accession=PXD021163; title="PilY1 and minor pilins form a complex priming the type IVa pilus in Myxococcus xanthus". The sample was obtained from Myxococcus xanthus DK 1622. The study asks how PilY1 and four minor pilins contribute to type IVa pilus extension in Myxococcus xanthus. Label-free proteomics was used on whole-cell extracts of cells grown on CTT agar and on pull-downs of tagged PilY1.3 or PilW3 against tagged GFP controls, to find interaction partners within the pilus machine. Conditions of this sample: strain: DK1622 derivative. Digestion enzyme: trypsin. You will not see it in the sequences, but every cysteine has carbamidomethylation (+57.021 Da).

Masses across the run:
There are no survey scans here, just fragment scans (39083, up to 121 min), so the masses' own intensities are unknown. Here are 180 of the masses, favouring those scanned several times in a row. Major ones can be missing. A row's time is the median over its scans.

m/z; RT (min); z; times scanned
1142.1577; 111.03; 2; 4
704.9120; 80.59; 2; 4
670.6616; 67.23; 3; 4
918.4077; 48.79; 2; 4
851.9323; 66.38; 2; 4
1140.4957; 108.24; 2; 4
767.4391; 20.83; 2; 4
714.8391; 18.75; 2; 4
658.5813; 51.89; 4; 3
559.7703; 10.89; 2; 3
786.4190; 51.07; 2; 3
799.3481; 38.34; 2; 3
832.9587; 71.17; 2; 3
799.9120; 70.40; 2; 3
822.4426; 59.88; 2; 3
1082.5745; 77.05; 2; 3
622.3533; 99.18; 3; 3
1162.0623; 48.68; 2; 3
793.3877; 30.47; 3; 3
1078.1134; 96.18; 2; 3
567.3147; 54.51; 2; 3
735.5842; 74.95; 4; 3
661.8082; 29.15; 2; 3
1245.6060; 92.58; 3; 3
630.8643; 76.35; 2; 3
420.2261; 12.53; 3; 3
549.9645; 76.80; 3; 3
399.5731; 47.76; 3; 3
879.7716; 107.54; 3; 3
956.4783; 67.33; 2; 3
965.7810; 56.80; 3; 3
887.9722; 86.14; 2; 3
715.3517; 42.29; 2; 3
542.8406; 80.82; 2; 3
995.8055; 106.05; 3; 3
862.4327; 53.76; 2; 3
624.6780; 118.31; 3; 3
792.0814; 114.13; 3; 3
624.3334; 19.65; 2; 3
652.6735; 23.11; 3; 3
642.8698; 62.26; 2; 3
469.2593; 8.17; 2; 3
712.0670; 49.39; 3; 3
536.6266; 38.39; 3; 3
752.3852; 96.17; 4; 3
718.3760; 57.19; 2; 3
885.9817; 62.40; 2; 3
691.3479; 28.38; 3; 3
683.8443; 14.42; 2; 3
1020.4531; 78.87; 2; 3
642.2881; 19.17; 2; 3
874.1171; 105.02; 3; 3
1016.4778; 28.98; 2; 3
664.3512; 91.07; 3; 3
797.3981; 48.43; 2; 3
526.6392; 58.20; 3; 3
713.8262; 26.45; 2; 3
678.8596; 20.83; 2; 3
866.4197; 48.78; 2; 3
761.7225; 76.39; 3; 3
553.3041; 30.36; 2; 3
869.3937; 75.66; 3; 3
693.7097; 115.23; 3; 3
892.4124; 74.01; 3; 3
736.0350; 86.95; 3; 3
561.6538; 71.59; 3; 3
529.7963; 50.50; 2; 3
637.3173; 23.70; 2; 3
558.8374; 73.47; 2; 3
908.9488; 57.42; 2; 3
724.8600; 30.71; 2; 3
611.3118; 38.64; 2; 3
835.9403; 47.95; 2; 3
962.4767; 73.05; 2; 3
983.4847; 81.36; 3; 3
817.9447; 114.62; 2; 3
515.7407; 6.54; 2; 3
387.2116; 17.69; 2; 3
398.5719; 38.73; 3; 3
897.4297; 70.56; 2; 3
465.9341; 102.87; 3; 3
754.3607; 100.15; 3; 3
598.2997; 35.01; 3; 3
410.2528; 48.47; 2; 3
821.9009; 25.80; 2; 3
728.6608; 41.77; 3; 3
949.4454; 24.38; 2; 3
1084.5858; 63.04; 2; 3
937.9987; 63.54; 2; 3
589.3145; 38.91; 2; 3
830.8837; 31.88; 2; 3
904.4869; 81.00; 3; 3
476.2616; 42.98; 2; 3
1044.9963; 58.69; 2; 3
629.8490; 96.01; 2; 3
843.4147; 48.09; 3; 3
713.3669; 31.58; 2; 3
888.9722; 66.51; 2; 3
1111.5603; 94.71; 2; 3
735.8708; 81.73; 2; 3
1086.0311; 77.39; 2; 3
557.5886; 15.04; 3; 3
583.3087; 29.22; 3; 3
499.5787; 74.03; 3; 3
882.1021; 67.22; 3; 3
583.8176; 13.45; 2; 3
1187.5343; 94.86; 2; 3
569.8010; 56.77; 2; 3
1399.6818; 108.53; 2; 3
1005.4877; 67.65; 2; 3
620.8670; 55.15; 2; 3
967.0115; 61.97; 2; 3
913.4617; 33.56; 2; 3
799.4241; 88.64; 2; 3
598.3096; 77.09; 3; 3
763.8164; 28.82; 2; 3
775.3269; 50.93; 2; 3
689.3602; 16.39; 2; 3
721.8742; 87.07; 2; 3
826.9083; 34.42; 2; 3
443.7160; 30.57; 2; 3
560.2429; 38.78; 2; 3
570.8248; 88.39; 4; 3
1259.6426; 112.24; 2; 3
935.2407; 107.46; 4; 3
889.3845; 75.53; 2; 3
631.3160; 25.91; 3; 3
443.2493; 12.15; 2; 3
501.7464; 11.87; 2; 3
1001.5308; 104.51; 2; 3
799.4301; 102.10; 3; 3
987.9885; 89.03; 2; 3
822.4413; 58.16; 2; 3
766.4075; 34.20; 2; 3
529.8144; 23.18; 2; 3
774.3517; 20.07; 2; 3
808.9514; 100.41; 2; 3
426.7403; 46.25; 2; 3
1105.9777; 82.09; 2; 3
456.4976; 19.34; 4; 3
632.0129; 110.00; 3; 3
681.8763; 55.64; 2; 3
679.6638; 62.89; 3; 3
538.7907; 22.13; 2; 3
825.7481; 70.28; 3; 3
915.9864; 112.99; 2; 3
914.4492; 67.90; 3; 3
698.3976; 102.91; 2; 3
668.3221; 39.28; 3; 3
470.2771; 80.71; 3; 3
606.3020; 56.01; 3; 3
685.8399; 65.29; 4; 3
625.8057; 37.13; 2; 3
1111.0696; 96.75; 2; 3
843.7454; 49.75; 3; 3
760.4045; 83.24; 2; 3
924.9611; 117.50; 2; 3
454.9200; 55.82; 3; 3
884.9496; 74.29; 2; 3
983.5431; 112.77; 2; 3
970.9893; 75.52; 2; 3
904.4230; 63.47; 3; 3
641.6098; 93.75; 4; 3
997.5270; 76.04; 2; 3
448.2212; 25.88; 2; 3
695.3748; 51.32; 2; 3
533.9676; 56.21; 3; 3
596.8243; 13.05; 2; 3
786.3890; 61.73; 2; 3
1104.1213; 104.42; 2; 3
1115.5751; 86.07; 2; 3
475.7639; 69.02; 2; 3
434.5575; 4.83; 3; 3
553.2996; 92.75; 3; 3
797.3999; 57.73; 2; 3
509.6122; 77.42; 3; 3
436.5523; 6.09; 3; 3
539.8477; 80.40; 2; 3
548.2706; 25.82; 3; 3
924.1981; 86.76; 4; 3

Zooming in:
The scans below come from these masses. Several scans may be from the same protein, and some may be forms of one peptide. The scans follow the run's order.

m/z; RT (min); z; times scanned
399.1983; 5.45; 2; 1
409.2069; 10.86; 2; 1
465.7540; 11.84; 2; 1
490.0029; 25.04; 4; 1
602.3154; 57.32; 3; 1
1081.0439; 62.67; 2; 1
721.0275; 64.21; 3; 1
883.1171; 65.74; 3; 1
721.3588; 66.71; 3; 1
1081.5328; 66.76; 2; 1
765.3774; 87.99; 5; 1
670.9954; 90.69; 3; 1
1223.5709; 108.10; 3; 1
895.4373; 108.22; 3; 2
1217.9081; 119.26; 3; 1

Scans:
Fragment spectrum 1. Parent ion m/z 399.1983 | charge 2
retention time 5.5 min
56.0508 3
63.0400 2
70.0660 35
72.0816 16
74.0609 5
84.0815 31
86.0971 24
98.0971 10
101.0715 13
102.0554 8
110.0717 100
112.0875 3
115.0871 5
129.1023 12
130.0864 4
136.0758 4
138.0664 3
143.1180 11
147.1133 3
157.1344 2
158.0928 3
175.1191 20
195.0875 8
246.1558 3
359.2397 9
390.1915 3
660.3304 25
Assignments: 175.1191 (y_1 +R), 246.1558 (y_2 +A), 359.2397 (y_3 +L), 660.3304 (y_6 +GED), 195.0875 (b_2 +HG), 158.0928 (y_1-NH3), 390.1915 (prec-H2O²⁺), 86.0971 (imm L/I), 102.0554 (imm E), 110.0717 (imm H), 112.0875 (imm R-NH3)
Proposed peptides:
1. HGEDLAR | very strong
From: 4-hydroxyphenylpyruvate dioxygenase (hppD, Q1D8M0)

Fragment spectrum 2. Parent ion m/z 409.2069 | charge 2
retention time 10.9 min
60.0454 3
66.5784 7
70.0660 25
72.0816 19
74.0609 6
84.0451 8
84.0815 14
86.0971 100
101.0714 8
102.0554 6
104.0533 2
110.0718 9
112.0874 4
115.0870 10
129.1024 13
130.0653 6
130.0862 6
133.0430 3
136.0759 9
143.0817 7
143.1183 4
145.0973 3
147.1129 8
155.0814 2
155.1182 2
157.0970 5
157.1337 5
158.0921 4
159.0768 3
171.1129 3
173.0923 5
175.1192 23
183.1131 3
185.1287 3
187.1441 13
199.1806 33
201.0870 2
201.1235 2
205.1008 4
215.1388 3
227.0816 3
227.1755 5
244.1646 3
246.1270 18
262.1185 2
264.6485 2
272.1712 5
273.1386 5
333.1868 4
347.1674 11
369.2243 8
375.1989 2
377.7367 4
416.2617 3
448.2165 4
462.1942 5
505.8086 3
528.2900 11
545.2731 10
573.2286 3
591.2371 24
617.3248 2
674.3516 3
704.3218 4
Assignments: 175.1192 (y_1 +R), 347.1674 (y_3 +GD), 462.1942 (y_4 +D), 591.2371 (y_5 +E), 704.3218 (y_6 +I), 227.1755 (b_2 +LI), 158.0921 (y_1-NH3), 573.2286 (y_5-H2O), 199.1806 (a_2), 84.0451 (imm E-H2O), 86.0971 (imm L/I), 102.0554 (imm E), 112.0874 (imm R-NH3)
Proposed peptides:
1. LIEDGDR | very strong
From: tRNA-cytidine(32) 2-sulfurtransferase (ttcA, Q1CZQ8)

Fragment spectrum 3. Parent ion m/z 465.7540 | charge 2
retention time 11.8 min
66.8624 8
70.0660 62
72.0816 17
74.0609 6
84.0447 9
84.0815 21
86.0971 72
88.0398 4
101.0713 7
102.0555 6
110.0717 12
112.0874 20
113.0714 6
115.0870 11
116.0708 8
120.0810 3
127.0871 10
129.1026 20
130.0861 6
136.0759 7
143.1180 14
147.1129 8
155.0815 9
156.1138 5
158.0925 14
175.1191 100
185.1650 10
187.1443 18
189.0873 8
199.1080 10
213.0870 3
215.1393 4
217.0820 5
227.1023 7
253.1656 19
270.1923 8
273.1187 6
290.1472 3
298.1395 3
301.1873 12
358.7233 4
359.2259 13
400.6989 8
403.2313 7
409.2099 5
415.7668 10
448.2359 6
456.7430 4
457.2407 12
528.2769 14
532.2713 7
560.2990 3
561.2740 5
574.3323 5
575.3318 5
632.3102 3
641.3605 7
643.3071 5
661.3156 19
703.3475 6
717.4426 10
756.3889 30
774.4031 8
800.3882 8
Assignments: 175.1191 (y_1 +R), 290.1472 (y_2 +D), 403.2313 (y_3 +L), 532.2713 (y_4 +E), 661.3156 (y_5 +E), 409.2099 (y_6²⁺ +R), 270.1923 (b_2 +LR), 528.2769 (b_4 +EE), 641.3605 (b_5 +L), 756.3889 (b_6 +D), 158.0925 (y_1-NH3), 273.1187 (y_2-NH3), 643.3071 (y_5-H2O), 800.3882 (y_6-NH3), 400.6989 (y_6-NH3²⁺), 253.1656 (b_2-NH3), 456.7430 (prec-H2O²⁺), 457.2407 (prec-NH3²⁺), 84.0447 (imm E-H2O), 86.0971 (imm L/I), 88.0398 (imm D), 102.0555 (imm E), 112.0874 (imm R-NH3)
Proposed peptides:
1. LREELDR | strong

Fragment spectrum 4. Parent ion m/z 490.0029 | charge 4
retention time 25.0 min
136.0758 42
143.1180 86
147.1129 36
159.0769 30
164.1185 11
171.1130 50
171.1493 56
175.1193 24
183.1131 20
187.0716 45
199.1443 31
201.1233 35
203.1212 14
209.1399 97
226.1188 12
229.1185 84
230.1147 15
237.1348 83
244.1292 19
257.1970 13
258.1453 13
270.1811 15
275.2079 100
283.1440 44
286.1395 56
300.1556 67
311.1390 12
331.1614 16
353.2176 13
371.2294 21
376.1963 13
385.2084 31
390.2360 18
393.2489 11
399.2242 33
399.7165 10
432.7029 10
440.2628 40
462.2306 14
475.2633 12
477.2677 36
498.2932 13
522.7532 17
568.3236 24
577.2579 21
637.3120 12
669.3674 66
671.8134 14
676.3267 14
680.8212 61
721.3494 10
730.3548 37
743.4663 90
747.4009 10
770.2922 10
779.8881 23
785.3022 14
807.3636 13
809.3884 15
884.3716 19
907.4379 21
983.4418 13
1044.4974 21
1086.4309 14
Assignments: none
Proposed peptides: no confident match

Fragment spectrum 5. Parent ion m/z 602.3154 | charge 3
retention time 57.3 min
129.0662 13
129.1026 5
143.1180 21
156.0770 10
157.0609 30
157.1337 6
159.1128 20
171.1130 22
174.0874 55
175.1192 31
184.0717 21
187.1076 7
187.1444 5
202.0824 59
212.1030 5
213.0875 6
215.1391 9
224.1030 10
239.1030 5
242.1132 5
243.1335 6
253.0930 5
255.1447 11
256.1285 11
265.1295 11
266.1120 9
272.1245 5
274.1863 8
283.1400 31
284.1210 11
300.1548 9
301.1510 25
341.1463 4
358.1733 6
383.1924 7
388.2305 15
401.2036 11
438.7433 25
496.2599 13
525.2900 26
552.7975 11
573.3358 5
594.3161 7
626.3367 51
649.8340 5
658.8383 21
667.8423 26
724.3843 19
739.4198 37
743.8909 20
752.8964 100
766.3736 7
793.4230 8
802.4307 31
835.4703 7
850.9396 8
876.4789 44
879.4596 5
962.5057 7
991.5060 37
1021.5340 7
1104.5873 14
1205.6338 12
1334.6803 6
Assignments: 175.1192 (y_1 +R), 274.1863 (y_2 +V), 388.2305 (y_3 +N), 525.2900 (y_4 +H), 626.3367 (y_5 +T), 739.4198 (y_6 +L), 876.4789 (y_7 +H), 438.7433 (y_7²⁺), 991.5060 (y_8 +D), 496.2599 (y_8²⁺), 1104.5873 (y_9 +L), 552.7975 (y_9²⁺), 1205.6338 (y_10 +T), 1334.6803 (y_11 +E), 667.8423 (y_11²⁺), 724.3843 (y_12²⁺ +L), 752.8964 (y_13²⁺ +G), 802.4307 (y_14²⁺ +V), 202.0824 (b_2 +NS), 301.1510 (b_3 +V), 358.1733 (b_4 +G), 766.3736 (b_14²⁺), 594.3161 (y_10-H2O²⁺), 658.8383 (y_11-H2O²⁺), 743.8909 (y_13-H2O²⁺), 793.4230 (y_14-H2O²⁺), 184.0717 (b_2-H2O), 283.1400 (b_3-H2O), 284.1210 (b_3-NH3), 341.1463 (b_4-NH3), 174.0874 (a_2), 143.1180 (GL-CO internal), 159.1128 (SV-CO internal), 171.1130 (GL internal), 187.1076 (SV internal), 187.1444 (TL-CO internal), 215.1391 (TL internal), 243.1335 (LE internal), 253.0930 (DH internal), 300.1548 (GLE internal), 401.2036 (GLET internal)
Proposed peptides:
1. NSVGLETLDHLTHNVR | very strong
From: 4-hydroxyphenylpyruvate dioxygenase (hppD, Q1D8M0)

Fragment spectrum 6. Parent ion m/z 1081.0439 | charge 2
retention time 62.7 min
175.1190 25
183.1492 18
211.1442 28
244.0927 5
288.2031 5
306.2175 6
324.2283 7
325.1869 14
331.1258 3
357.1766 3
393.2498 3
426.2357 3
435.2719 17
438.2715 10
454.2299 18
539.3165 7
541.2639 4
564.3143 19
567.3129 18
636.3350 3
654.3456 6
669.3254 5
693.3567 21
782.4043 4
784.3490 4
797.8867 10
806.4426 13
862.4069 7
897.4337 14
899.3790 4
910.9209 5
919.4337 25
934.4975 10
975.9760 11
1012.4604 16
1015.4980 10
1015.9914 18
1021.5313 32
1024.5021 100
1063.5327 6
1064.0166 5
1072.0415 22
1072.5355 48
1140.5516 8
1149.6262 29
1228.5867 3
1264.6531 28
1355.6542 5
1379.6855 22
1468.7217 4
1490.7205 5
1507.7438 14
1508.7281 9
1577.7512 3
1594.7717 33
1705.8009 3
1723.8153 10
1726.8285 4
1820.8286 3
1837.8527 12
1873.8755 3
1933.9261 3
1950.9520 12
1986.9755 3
Assignments: 175.1190 (y_1 +R), 288.2031 (y_2 +I), 435.2719 (y_3 +F), 564.3143 (y_4 +E), 693.3567 (y_5 +E), 806.4426 (y_6 +I), 934.4975 (y_7 +Q), 1021.5313 (y_8 +S), 1149.6262 (y_9 +K), 1264.6531 (y_10 +D), 1379.6855 (y_11 +D), 1507.7438 (y_12 +Q), 1594.7717 (y_13 +S), 797.8867 (y_13²⁺), 1723.8153 (y_14 +E), 862.4069 (y_14²⁺), 1837.8527 (y_15 +N), 919.4337 (y_15²⁺), 1950.9520 (y_16 +L), 975.9760 (y_16²⁺), 1024.5021 (y_17²⁺ +P), 211.1442 (b_2 +IP), 324.2283 (b_3 +L), 438.2715 (b_4 +N), 567.3129 (b_5 +E), 654.3456 (b_6 +S), 782.4043 (b_7 +Q), 897.4337 (b_8 +D), 1012.4604 (b_9 +D), 1140.5516 (b_10 +K), 1355.6542 (b_12 +SQ), 1468.7217 (b_13 +I), 1726.8285 (b_15 +EE), 1873.8755 (b_16 +F), 1986.9755 (b_17 +I), 1490.7205 (y_12-NH3), 1577.7512 (y_13-NH3), 1705.8009 (y_14-H2O), 1820.8286 (y_15-NH3), 910.9209 (y_15-NH3²⁺), 1933.9261 (y_16-NH3), 1015.4980 (y_17-H2O²⁺), 1015.9914 (y_17-NH3²⁺), 306.2175 (b_3-H2O), 636.3350 (b_6-H2O), 669.3254 (b_12-H2O²⁺), 183.1492 (a_2), 539.3165 (a_5), 1072.0415 (prec-H2O²⁺), 1072.5355 (prec-NH3²⁺), 244.0927 (NE internal), 325.1869 (PLN internal), 331.1258 (NES internal), 357.1766 (LNE internal), 454.2299 (PLNE internal), 541.2639 (PLNES internal)
Proposed peptides:
1. IPLNESQDDKSQIEEFIR | very strong
From: 4-hydroxyphenylpyruvate dioxygenase (hppD, Q1D8M0)

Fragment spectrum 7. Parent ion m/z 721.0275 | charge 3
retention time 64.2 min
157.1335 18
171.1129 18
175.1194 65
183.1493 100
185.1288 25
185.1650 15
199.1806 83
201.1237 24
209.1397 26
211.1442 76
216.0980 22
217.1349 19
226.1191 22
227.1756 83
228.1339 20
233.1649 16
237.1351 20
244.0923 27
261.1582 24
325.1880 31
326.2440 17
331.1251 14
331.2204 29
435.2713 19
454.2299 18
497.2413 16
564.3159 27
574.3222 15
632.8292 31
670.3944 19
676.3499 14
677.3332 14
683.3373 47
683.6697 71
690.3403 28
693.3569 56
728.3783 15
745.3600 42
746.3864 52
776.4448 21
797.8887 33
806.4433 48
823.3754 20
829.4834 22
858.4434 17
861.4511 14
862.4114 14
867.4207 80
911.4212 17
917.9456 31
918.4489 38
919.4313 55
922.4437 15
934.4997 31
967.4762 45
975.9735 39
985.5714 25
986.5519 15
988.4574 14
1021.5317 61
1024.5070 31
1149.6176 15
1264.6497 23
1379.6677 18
The same neutral mass as scan 6, in a different charge state, but 2 min later. Recurring here: scan 6's y_9, y_10, y_11, y_13²⁺, y_14²⁺, y_15²⁺, y_16²⁺ and y_17²⁺.
Assignments: 175.1194 (y_1 +R), 435.2713 (y_3 +FI), 564.3159 (y_4 +E), 693.3569 (y_5 +E), 806.4433 (y_6 +I), 934.4997 (y_7 +Q), 1021.5317 (y_8 +S), 1149.6176 (y_9 +K), 1264.6497 (y_10 +D), 632.8292 (y_10²⁺), 1379.6677 (y_11 +D), 690.3403 (y_11²⁺), 797.8887 (y_13²⁺ +SQ), 862.4114 (y_14²⁺ +E), 919.4313 (y_15²⁺ +N), 975.9735 (y_16²⁺ +L), 1024.5070 (y_17²⁺ +P), 683.3373 (y_17³⁺), 211.1442 (b_2 +IP), 745.3600 (y_12-H2O²⁺), 183.1493 (a_2), 216.0980 (SQ internal), 228.1339 (LN internal), 233.1649 (FI-CO internal), 244.0923 (NE internal), 261.1582 (FI internal), 325.1880 (PLN internal), 331.1251 (NES internal), 454.2299 (PLNE internal), 683.6697 (y_17³⁺ isotope)
Proposed peptides:
1. IPLNESQDDKSQIEEFIR | strong
From: 4-hydroxyphenylpyruvate dioxygenase (hppD, Q1D8M0)

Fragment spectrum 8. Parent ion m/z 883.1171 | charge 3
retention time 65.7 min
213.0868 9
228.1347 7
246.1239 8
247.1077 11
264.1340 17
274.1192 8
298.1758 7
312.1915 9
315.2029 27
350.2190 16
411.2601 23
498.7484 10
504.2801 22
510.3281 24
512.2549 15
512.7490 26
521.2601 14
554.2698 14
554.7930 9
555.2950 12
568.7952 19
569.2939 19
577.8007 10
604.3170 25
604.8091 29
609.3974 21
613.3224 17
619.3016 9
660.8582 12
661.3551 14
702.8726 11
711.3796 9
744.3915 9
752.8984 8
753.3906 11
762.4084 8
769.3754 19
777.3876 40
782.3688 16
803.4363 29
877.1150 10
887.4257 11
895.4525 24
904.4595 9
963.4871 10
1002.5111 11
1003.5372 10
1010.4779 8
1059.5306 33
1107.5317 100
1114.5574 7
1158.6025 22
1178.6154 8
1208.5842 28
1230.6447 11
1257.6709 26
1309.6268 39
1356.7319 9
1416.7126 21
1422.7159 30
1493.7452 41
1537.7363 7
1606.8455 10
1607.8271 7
Assignments: 504.2801 (y_4), 619.3016 (y_5 +D), 782.3688 (y_6 +Y), 895.4525 (y_7 +I), 1010.4779 (y_8 +D), 1107.5317 (y_9 +P), 554.2698 (y_9²⁺), 1208.5842 (y_10 +T), 1309.6268 (y_11 +T), 1422.7159 (y_12 +L), 1493.7452 (y_13 +A), 1606.8455 (y_14 +L), 1114.5574 (y_20²⁺), 1178.6154 (y_21²⁺ +K), 904.4595 (b_8), 521.2601 (b_9²⁺ +H), 577.8007 (b_10²⁺ +L), 613.3224 (b_11²⁺ +A), 274.1192 (b_2-H2O), 887.4257 (b_8-NH3), 512.2549 (b_9-H2O²⁺), 512.7490 (b_9-NH3²⁺), 568.7952 (b_10-H2O²⁺), 569.2939 (b_10-NH3²⁺), 604.3170 (b_11-H2O²⁺), 604.8091 (b_11-NH3²⁺), 660.8582 (b_12-H2O²⁺), 661.3551 (b_12-NH3²⁺), 711.3796 (b_13-H2O²⁺), 762.4084 (b_14-NH3²⁺), 264.1340 (a_2), 877.1150 (prec-H2O³⁺), 213.0868 (PD internal)
Proposed peptides:
1. QYKGEGIQHLALTTPDIYDTVER | very strong
From: 4-hydroxyphenylpyruvate dioxygenase (hppD, Q1D8M0)
Another precursor seems to contribute: VPTLVVVGAEDTATVPAK [z=2] - 298.1758 (b_3), 315.2029 (y_3), 411.2601 (b_4), 510.3281 (b_5), 609.3974 (b_6), 1002.5111 (y_10), 1059.5306 (y_11), 1158.6025 (y_12), 1257.6709 (y_13), 1356.7319 (y_14)

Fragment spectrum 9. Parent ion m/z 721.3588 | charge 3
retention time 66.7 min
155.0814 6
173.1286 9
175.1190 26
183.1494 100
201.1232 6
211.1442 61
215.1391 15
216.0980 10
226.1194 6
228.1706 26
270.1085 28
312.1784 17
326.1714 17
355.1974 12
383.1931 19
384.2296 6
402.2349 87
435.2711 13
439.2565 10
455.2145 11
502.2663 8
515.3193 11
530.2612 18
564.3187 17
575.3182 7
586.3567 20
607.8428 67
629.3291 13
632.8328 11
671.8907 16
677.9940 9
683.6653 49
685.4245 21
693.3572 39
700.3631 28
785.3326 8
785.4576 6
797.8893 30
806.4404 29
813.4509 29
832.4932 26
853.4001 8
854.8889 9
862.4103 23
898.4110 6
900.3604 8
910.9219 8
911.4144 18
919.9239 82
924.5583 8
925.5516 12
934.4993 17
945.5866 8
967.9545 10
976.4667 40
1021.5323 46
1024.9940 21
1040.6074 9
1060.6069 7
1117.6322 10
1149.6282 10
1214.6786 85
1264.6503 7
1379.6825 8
Relative to scan 6, the neutral mass is about 0.98 Da heavier. Shared peaks include scan 6's y_6, y_7, y_8, y_9, y_10, y_11, y_13²⁺ and y_14²⁺. Moved by the same mass, divided by the ion's charge: that scan's b_4 to 439.2565, b_8 to 898.4110, y_15²⁺ to 919.9239, y_16²⁺ to 976.4667, y_17²⁺ to 1024.9940.
Assignments: 175.1190 (y_1 +R), 435.2711 (y_3 +FI), 564.3187 (y_4 +E), 693.3572 (y_5 +E), 806.4404 (y_6 +I), 934.4993 (y_7 +Q), 1021.5323 (y_8 +S), 1149.6282 (y_9 +K), 575.3182 (y_9²⁺), 1264.6503 (y_10 +D), 632.8328 (y_10²⁺), 1379.6825 (y_11 +D), 797.8893 (y_13²⁺ +SQ), 862.4103 (y_14²⁺ +E), 919.9239 (y_15²⁺ +N[Deamidated]), 976.4667 (y_16²⁺ +L), 1024.9940 (y_17²⁺ +P), 683.6653 (y_17³⁺), 211.1442 (b_2 +IP), 439.2565 (b_4 +LN[Deamidated]), 898.4110 (b_8), 502.2663 (y_8-H2O²⁺), 853.4001 (y_14-H2O²⁺), 910.9219 (y_15-H2O²⁺), 911.4144 (y_15-NH3²⁺), 967.9545 (y_16-NH3²⁺), 183.1494 (a_2), 216.0980 (SQ internal), 326.1714 (PLN[Deamidated] internal), 455.2145 (PLN[Deamidated]E internal)
Proposed peptides:
1. IPLN[Deamidated]ESQDDKSQIEEFIR | very strong
From: 4-hydroxyphenylpyruvate dioxygenase (hppD, Q1D8M0)

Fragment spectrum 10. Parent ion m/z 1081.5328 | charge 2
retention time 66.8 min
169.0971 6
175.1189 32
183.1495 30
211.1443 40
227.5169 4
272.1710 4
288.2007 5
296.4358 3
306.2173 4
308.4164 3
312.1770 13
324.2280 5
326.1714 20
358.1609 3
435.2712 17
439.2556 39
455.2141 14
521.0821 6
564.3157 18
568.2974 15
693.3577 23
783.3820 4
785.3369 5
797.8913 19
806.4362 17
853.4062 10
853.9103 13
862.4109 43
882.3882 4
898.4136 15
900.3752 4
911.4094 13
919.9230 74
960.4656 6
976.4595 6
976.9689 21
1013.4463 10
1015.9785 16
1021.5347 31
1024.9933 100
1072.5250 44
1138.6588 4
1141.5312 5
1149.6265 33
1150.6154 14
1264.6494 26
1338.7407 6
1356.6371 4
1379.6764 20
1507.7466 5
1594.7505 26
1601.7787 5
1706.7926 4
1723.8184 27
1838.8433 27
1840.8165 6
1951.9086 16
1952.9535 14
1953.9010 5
The same neutral mass as scan 9, at another charge and at about the same time. The peaks in common include that scan's y_9, y_10, y_11, y_13²⁺, y_14²⁺, y_15²⁺, y_16²⁺ and y_17²⁺.
Assignments: 175.1189 (y_1 +R), 288.2007 (y_2 +I), 435.2712 (y_3 +F), 564.3157 (y_4 +E), 693.3577 (y_5 +E), 806.4362 (y_6 +I), 1021.5347 (y_8 +SQ), 1149.6265 (y_9 +K), 1264.6494 (y_10 +D), 1379.6764 (y_11 +D), 1507.7466 (y_12 +Q), 1594.7505 (y_13 +S), 797.8913 (y_13²⁺), 1723.8184 (y_14 +E), 862.4109 (y_14²⁺), 1838.8433 (y_15 +N[Deamidated]), 919.9230 (y_15²⁺), 1951.9086 (y_16 +L), 976.4595 (y_16²⁺), 1024.9933 (y_17²⁺ +P), 211.1443 (b_2 +IP), 324.2280 (b_3 +L), 439.2556 (b_4 +N[Deamidated]), 568.2974 (b_5 +E), 783.3820 (b_7 +SQ), 898.4136 (b_8 +D), 1013.4463 (b_9 +D), 1141.5312 (b_10 +K), 1356.6371 (b_12 +SQ), 1706.7926 (y_14-NH3), 853.4062 (y_14-H2O²⁺), 853.9103 (y_14-NH3²⁺), 911.4094 (y_15-NH3²⁺), 1015.9785 (y_17-H2O²⁺), 306.2173 (b_3-H2O), 183.1495 (a_2), 1072.5250 (prec-H2O²⁺), 326.1714 (PLN[Deamidated] internal), 358.1609 (LN[Deamidated]E internal), 455.2141 (PLN[Deamidated]E internal)
Proposed peptides:
1. IPLN[Deamidated]ESQDDKSQIEEFIR | very strong
From: 4-hydroxyphenylpyruvate dioxygenase (hppD, Q1D8M0)

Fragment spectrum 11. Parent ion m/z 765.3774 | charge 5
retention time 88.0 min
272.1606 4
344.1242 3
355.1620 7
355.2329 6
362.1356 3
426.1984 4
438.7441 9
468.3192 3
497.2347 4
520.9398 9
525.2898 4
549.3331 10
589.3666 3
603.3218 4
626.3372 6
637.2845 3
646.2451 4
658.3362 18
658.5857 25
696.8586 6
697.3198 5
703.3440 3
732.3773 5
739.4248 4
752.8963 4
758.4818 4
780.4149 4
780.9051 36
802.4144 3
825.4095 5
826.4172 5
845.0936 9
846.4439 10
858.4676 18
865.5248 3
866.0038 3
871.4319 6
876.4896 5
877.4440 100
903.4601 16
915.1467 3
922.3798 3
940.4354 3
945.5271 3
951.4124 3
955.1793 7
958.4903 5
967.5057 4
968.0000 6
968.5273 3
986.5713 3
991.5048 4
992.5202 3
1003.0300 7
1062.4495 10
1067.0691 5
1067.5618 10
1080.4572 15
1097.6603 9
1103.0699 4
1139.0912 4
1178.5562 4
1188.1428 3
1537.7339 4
Compared with scan 5, the neutral mass is about 2017.93 Da heavier. The peaks in common include scan 5's y_4, y_5, y_6, y_7, y_7²⁺, y_8 and y_13²⁺.
Assignments: 525.2898 (y_4), 626.3372 (y_5 +T), 739.4248 (y_6 +L), 876.4896 (y_7 +H), 438.7441 (y_7²⁺), 991.5048 (y_8 +D), 603.3218 (y_10²⁺ +TL), 752.8963 (y_13²⁺ +GLE), 903.4601 (y_16²⁺ +N[Deamidated]SV), 967.5057 (y_17²⁺ +K), 1003.0300 (y_18²⁺ +A), 1067.5618 (y_19²⁺ +E), 1103.0699 (y_20²⁺ +A), 802.4144 (y_22³⁺ +EA), 845.0936 (y_24³⁺ +GA), 877.4440 (y_25³⁺ +P), 915.1467 (y_26³⁺ +I), 272.1606 (b_3 +GTL), 637.2845 (b_6 +YDS), 951.4124 (b_8 +WQ), 1080.4572 (b_9 +E), 858.4676 (y_7-H2O), 958.4903 (y_17-H2O²⁺), 1062.4495 (b_9-H2O), 355.1620 (PGAE internal), 426.1984 (PGAEA internal), 497.2347 (PGAEAA internal), 968.0000 (y_17²⁺ isotope)
Proposed peptides:
1. GTLYDSWQEIPGAEAAEAKN[Deamidated]SVGLETLDHLTHNVR | moderate
From: 4-hydroxyphenylpyruvate dioxygenase (hppD, Q1D8M0), if the peptide is right

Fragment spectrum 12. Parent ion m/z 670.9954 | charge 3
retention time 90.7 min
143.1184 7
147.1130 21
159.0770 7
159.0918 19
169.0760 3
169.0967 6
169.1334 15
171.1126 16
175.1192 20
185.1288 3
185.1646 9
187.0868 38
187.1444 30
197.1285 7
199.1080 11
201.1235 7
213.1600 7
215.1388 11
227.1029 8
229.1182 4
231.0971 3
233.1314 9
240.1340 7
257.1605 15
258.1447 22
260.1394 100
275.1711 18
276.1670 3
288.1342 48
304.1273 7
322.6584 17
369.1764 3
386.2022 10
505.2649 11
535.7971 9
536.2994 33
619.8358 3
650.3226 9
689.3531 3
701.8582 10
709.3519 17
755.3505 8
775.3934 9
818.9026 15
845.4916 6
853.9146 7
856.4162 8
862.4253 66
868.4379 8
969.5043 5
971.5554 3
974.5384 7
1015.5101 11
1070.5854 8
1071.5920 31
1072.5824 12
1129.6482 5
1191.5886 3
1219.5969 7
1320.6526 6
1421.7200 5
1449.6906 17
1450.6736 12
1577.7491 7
Assignments: 147.1130 (y_1 +K), 275.1711 (y_2 +Q), 505.2649 (y_4 +TE), 709.3519 (y_6 +GF), 856.4162 (y_7 +F), 969.5043 (y_8 +I), 701.8582 (y_11²⁺ +YNR), 775.3934 (y_12²⁺ +F), 818.9026 (y_13²⁺ +S), 862.4253 (y_14²⁺ +S), 288.1342 (b_2 +TW), 257.1605 (y_2-H2O), 258.1447 (y_2-NH3), 386.2022 (y_3-H2O), 853.9146 (y_14-NH3²⁺), 260.1394 (a_2), 231.0971 (TE internal), 159.0918 (imm W)
Proposed peptides:
1. TWSSFYNRIFGFTEQK | very strong
From: 4-hydroxyphenylpyruvate dioxygenase (hppD, Q1D8M0)

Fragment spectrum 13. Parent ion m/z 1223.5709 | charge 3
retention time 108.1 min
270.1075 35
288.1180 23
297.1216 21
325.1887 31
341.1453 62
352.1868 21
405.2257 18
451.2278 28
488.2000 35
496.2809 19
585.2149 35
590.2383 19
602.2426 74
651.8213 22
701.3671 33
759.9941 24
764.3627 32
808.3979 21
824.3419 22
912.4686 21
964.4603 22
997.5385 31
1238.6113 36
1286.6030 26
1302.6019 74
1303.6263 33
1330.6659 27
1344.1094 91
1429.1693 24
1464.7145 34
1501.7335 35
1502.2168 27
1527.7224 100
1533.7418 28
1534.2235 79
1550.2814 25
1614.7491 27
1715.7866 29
Assignments: 451.2278 (y_3 +FER), 701.3671 (y_5 +HL), 1302.6019 (y_10), 651.8213 (y_10²⁺), 1527.7224 (y_12 +PQ), 764.3627 (y_12²⁺), 1614.7491 (y_13 +S), 1715.7866 (y_14 +T), 1533.7418 (y_26²⁺), 288.1180 (b_3 +ADT), 488.2000 (b_5 +AE), 602.2426 (b_6 +N), 1238.6113 (y_10-CH4SO), 1501.7335 (y_26-CH4SO²⁺), 270.1075 (b_3-H2O), 341.1453 (b_4-H2O), 585.2149 (b_6-NH3), 964.4603 (b_10-H2O)
Proposed peptides:
1. ADTAENPLGLN[Deamidated]GFEFVEFTSPQPEVM[Oxidation]EHLFER via the M+1 peak | strong
From: 4-hydroxyphenylpyruvate dioxygenase (hppD, Q1D8M0)

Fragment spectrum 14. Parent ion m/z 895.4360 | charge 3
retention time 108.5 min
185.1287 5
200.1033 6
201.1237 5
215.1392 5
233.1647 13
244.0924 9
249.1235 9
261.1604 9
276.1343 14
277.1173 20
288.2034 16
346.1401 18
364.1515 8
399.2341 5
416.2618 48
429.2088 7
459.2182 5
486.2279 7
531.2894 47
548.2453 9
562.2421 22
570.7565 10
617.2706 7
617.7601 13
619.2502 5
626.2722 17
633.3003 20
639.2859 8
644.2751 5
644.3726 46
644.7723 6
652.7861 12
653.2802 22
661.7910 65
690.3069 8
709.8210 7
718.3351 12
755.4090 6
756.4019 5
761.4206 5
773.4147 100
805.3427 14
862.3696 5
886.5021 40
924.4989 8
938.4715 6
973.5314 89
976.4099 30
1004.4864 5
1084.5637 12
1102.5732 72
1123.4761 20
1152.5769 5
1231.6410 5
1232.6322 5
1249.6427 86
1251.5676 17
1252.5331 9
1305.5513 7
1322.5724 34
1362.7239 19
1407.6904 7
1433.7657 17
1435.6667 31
Assignments: 288.2034 (y_2 +IR), 416.2618 (y_3 +Q), 531.2894 (y_4 +D), 644.3726 (y_5 +L), 773.4147 (y_6 +E), 886.5021 (y_7 +I), 973.5314 (y_8 +S), 1102.5732 (y_9 +E), 1249.6427 (y_10 +F), 1362.7239 (y_11 +L), 1433.7657 (y_12 +A), 429.2088 (b_4), 486.2279 (b_5 +G), 633.3003 (b_6 +F), 805.3427 (b_8 +GN[Deamidated]), 862.3696 (b_9 +G), 976.4099 (b_10 +N), 1123.4761 (b_11 +F), 562.2421 (b_11²⁺), 626.2722 (b_12²⁺ +Q), 1322.5724 (b_13 +A), 661.7910 (b_13²⁺), 1435.6667 (b_14 +L), 718.3351 (b_14²⁺), 399.2341 (y_3-NH3), 755.4090 (y_6-H2O), 1084.5637 (y_9-H2O), 1231.6410 (y_10-H2O), 617.2706 (b_12-H2O²⁺), 617.7601 (b_12-NH3²⁺), 1305.5513 (b_13-NH3), 652.7861 (b_13-H2O²⁺), 653.2802 (b_13-NH3²⁺), 709.8210 (b_14-NH3²⁺), 185.1287 (AL internal), 200.1033 (QA internal), 201.1237 (SI internal), 233.1647 (LF-CO internal), 244.0924 (NE internal), 249.1235 (FE-CO internal), 261.1604 (LF internal), 276.1343 (FQ internal), 277.1173 (FE internal), 346.1401 (FES-H2O internal), 364.1515 (FES internal)
Proposed peptides:
1. KGNEGFGN[Deamidated]GNFQALFESIELDQIR | strong
From: 4-hydroxyphenylpyruvate dioxygenase (hppD, Q1D8M0)

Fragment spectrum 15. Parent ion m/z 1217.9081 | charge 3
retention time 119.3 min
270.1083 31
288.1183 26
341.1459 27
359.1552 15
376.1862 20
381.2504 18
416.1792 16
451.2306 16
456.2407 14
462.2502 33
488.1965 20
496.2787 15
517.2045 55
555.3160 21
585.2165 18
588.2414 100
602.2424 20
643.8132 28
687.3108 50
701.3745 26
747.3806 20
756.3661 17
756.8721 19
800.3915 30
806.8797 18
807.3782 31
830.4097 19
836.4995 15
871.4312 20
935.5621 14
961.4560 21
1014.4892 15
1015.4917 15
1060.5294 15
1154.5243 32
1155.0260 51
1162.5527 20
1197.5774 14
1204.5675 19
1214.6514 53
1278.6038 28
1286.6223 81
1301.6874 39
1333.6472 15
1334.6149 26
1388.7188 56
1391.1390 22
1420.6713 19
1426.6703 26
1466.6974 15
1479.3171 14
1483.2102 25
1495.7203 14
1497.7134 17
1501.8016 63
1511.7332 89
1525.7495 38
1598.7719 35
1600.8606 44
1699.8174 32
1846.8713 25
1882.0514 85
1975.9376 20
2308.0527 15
Assignments: 451.2306 (y_3 +FER), 701.3745 (y_5 +HL), 830.4097 (y_6 +E), 961.4560 (y_7 +M), 1060.5294 (y_8 +V), 1286.6223 (y_10 +PE), 643.8132 (y_10²⁺), 1511.7332 (y_12 +PQ), 756.3661 (y_12²⁺), 1598.7719 (y_13 +S), 1699.8174 (y_14 +T), 1846.8713 (y_15 +F), 1975.9376 (y_16 +E), 1420.6713 (y_24²⁺), 1525.7495 (y_26²⁺ +PL), 288.1183 (b_3 +ADT), 359.1552 (b_4 +A), 488.1965 (b_5 +E), 602.2424 (b_6 +N), 1154.5243 (b_12), 270.1083 (b_3-H2O), 341.1459 (b_4-H2O), 585.2165 (b_6-NH3), 376.1862 (EFV internal), 381.2504 (PLGL internal), 416.1792 (TAEN internal), 496.2787 (PLGLN[Deamidated] internal), 756.8721 (y_12²⁺ isotope)
Proposed peptides:
1. ADTAENPLGLN[Deamidated]GFEFVEFTSPQPEVMEHLFER | weak
From: 4-hydroxyphenylpyruvate dioxygenase (hppD, Q1D8M0), if the peptide is right

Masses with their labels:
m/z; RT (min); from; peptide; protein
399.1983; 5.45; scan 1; HGEDLAR; hppD
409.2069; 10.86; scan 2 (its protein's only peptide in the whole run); LIEDGDR; ttcA (rests on one peptide)
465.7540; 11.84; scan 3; LREELDR; -
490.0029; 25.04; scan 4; not assigned; -
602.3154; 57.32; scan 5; NSVGLETLDHLTHNVR; hppD
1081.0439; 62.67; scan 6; IPLNESQDDKSQIEEFIR; hppD
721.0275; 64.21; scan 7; IPLNESQDDKSQIEEFIR; hppD
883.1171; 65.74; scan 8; QYKGEGIQHLALTTPDIYDTVER; hppD
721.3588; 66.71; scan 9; IPLN[Deamidated]ESQDDKSQIEEFIR; hppD
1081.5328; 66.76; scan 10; IPLN[Deamidated]ESQDDKSQIEEFIR; hppD
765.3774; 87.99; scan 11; GTLYDSWQEIPGAEAAEAKN[Deamidated]SVGLETLDHLTHNVR (uncertain); hppD, if the peptide is right
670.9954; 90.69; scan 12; TWSSFYNRIFGFTEQK; hppD
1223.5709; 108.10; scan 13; ADTAENPLGLN[Deamidated]GFEFVEFTSPQPEVM[Oxidation]EHLFER via the M+1 peak; hppD
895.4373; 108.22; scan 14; KGNEGFGN[Deamidated]GNFQALFESIELDQIR; hppD
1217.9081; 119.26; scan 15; ADTAENPLGLN[Deamidated]GFEFVEFTSPQPEVMEHLFER (uncertain); hppD, if the peptide is right

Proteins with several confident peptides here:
- Scans 1, 5, 6, 7, 8, 9, 10, 12, 13 and 14: 7 peptides of 4-hydroxyphenylpyruvate dioxygenase (hppD, Q1D8M0). These scans cover residues 2-33, 154-169, 175-190, 215-255, 281-287 and 324-347 of its 354 residues. Scans 11 and 15 may belong here too.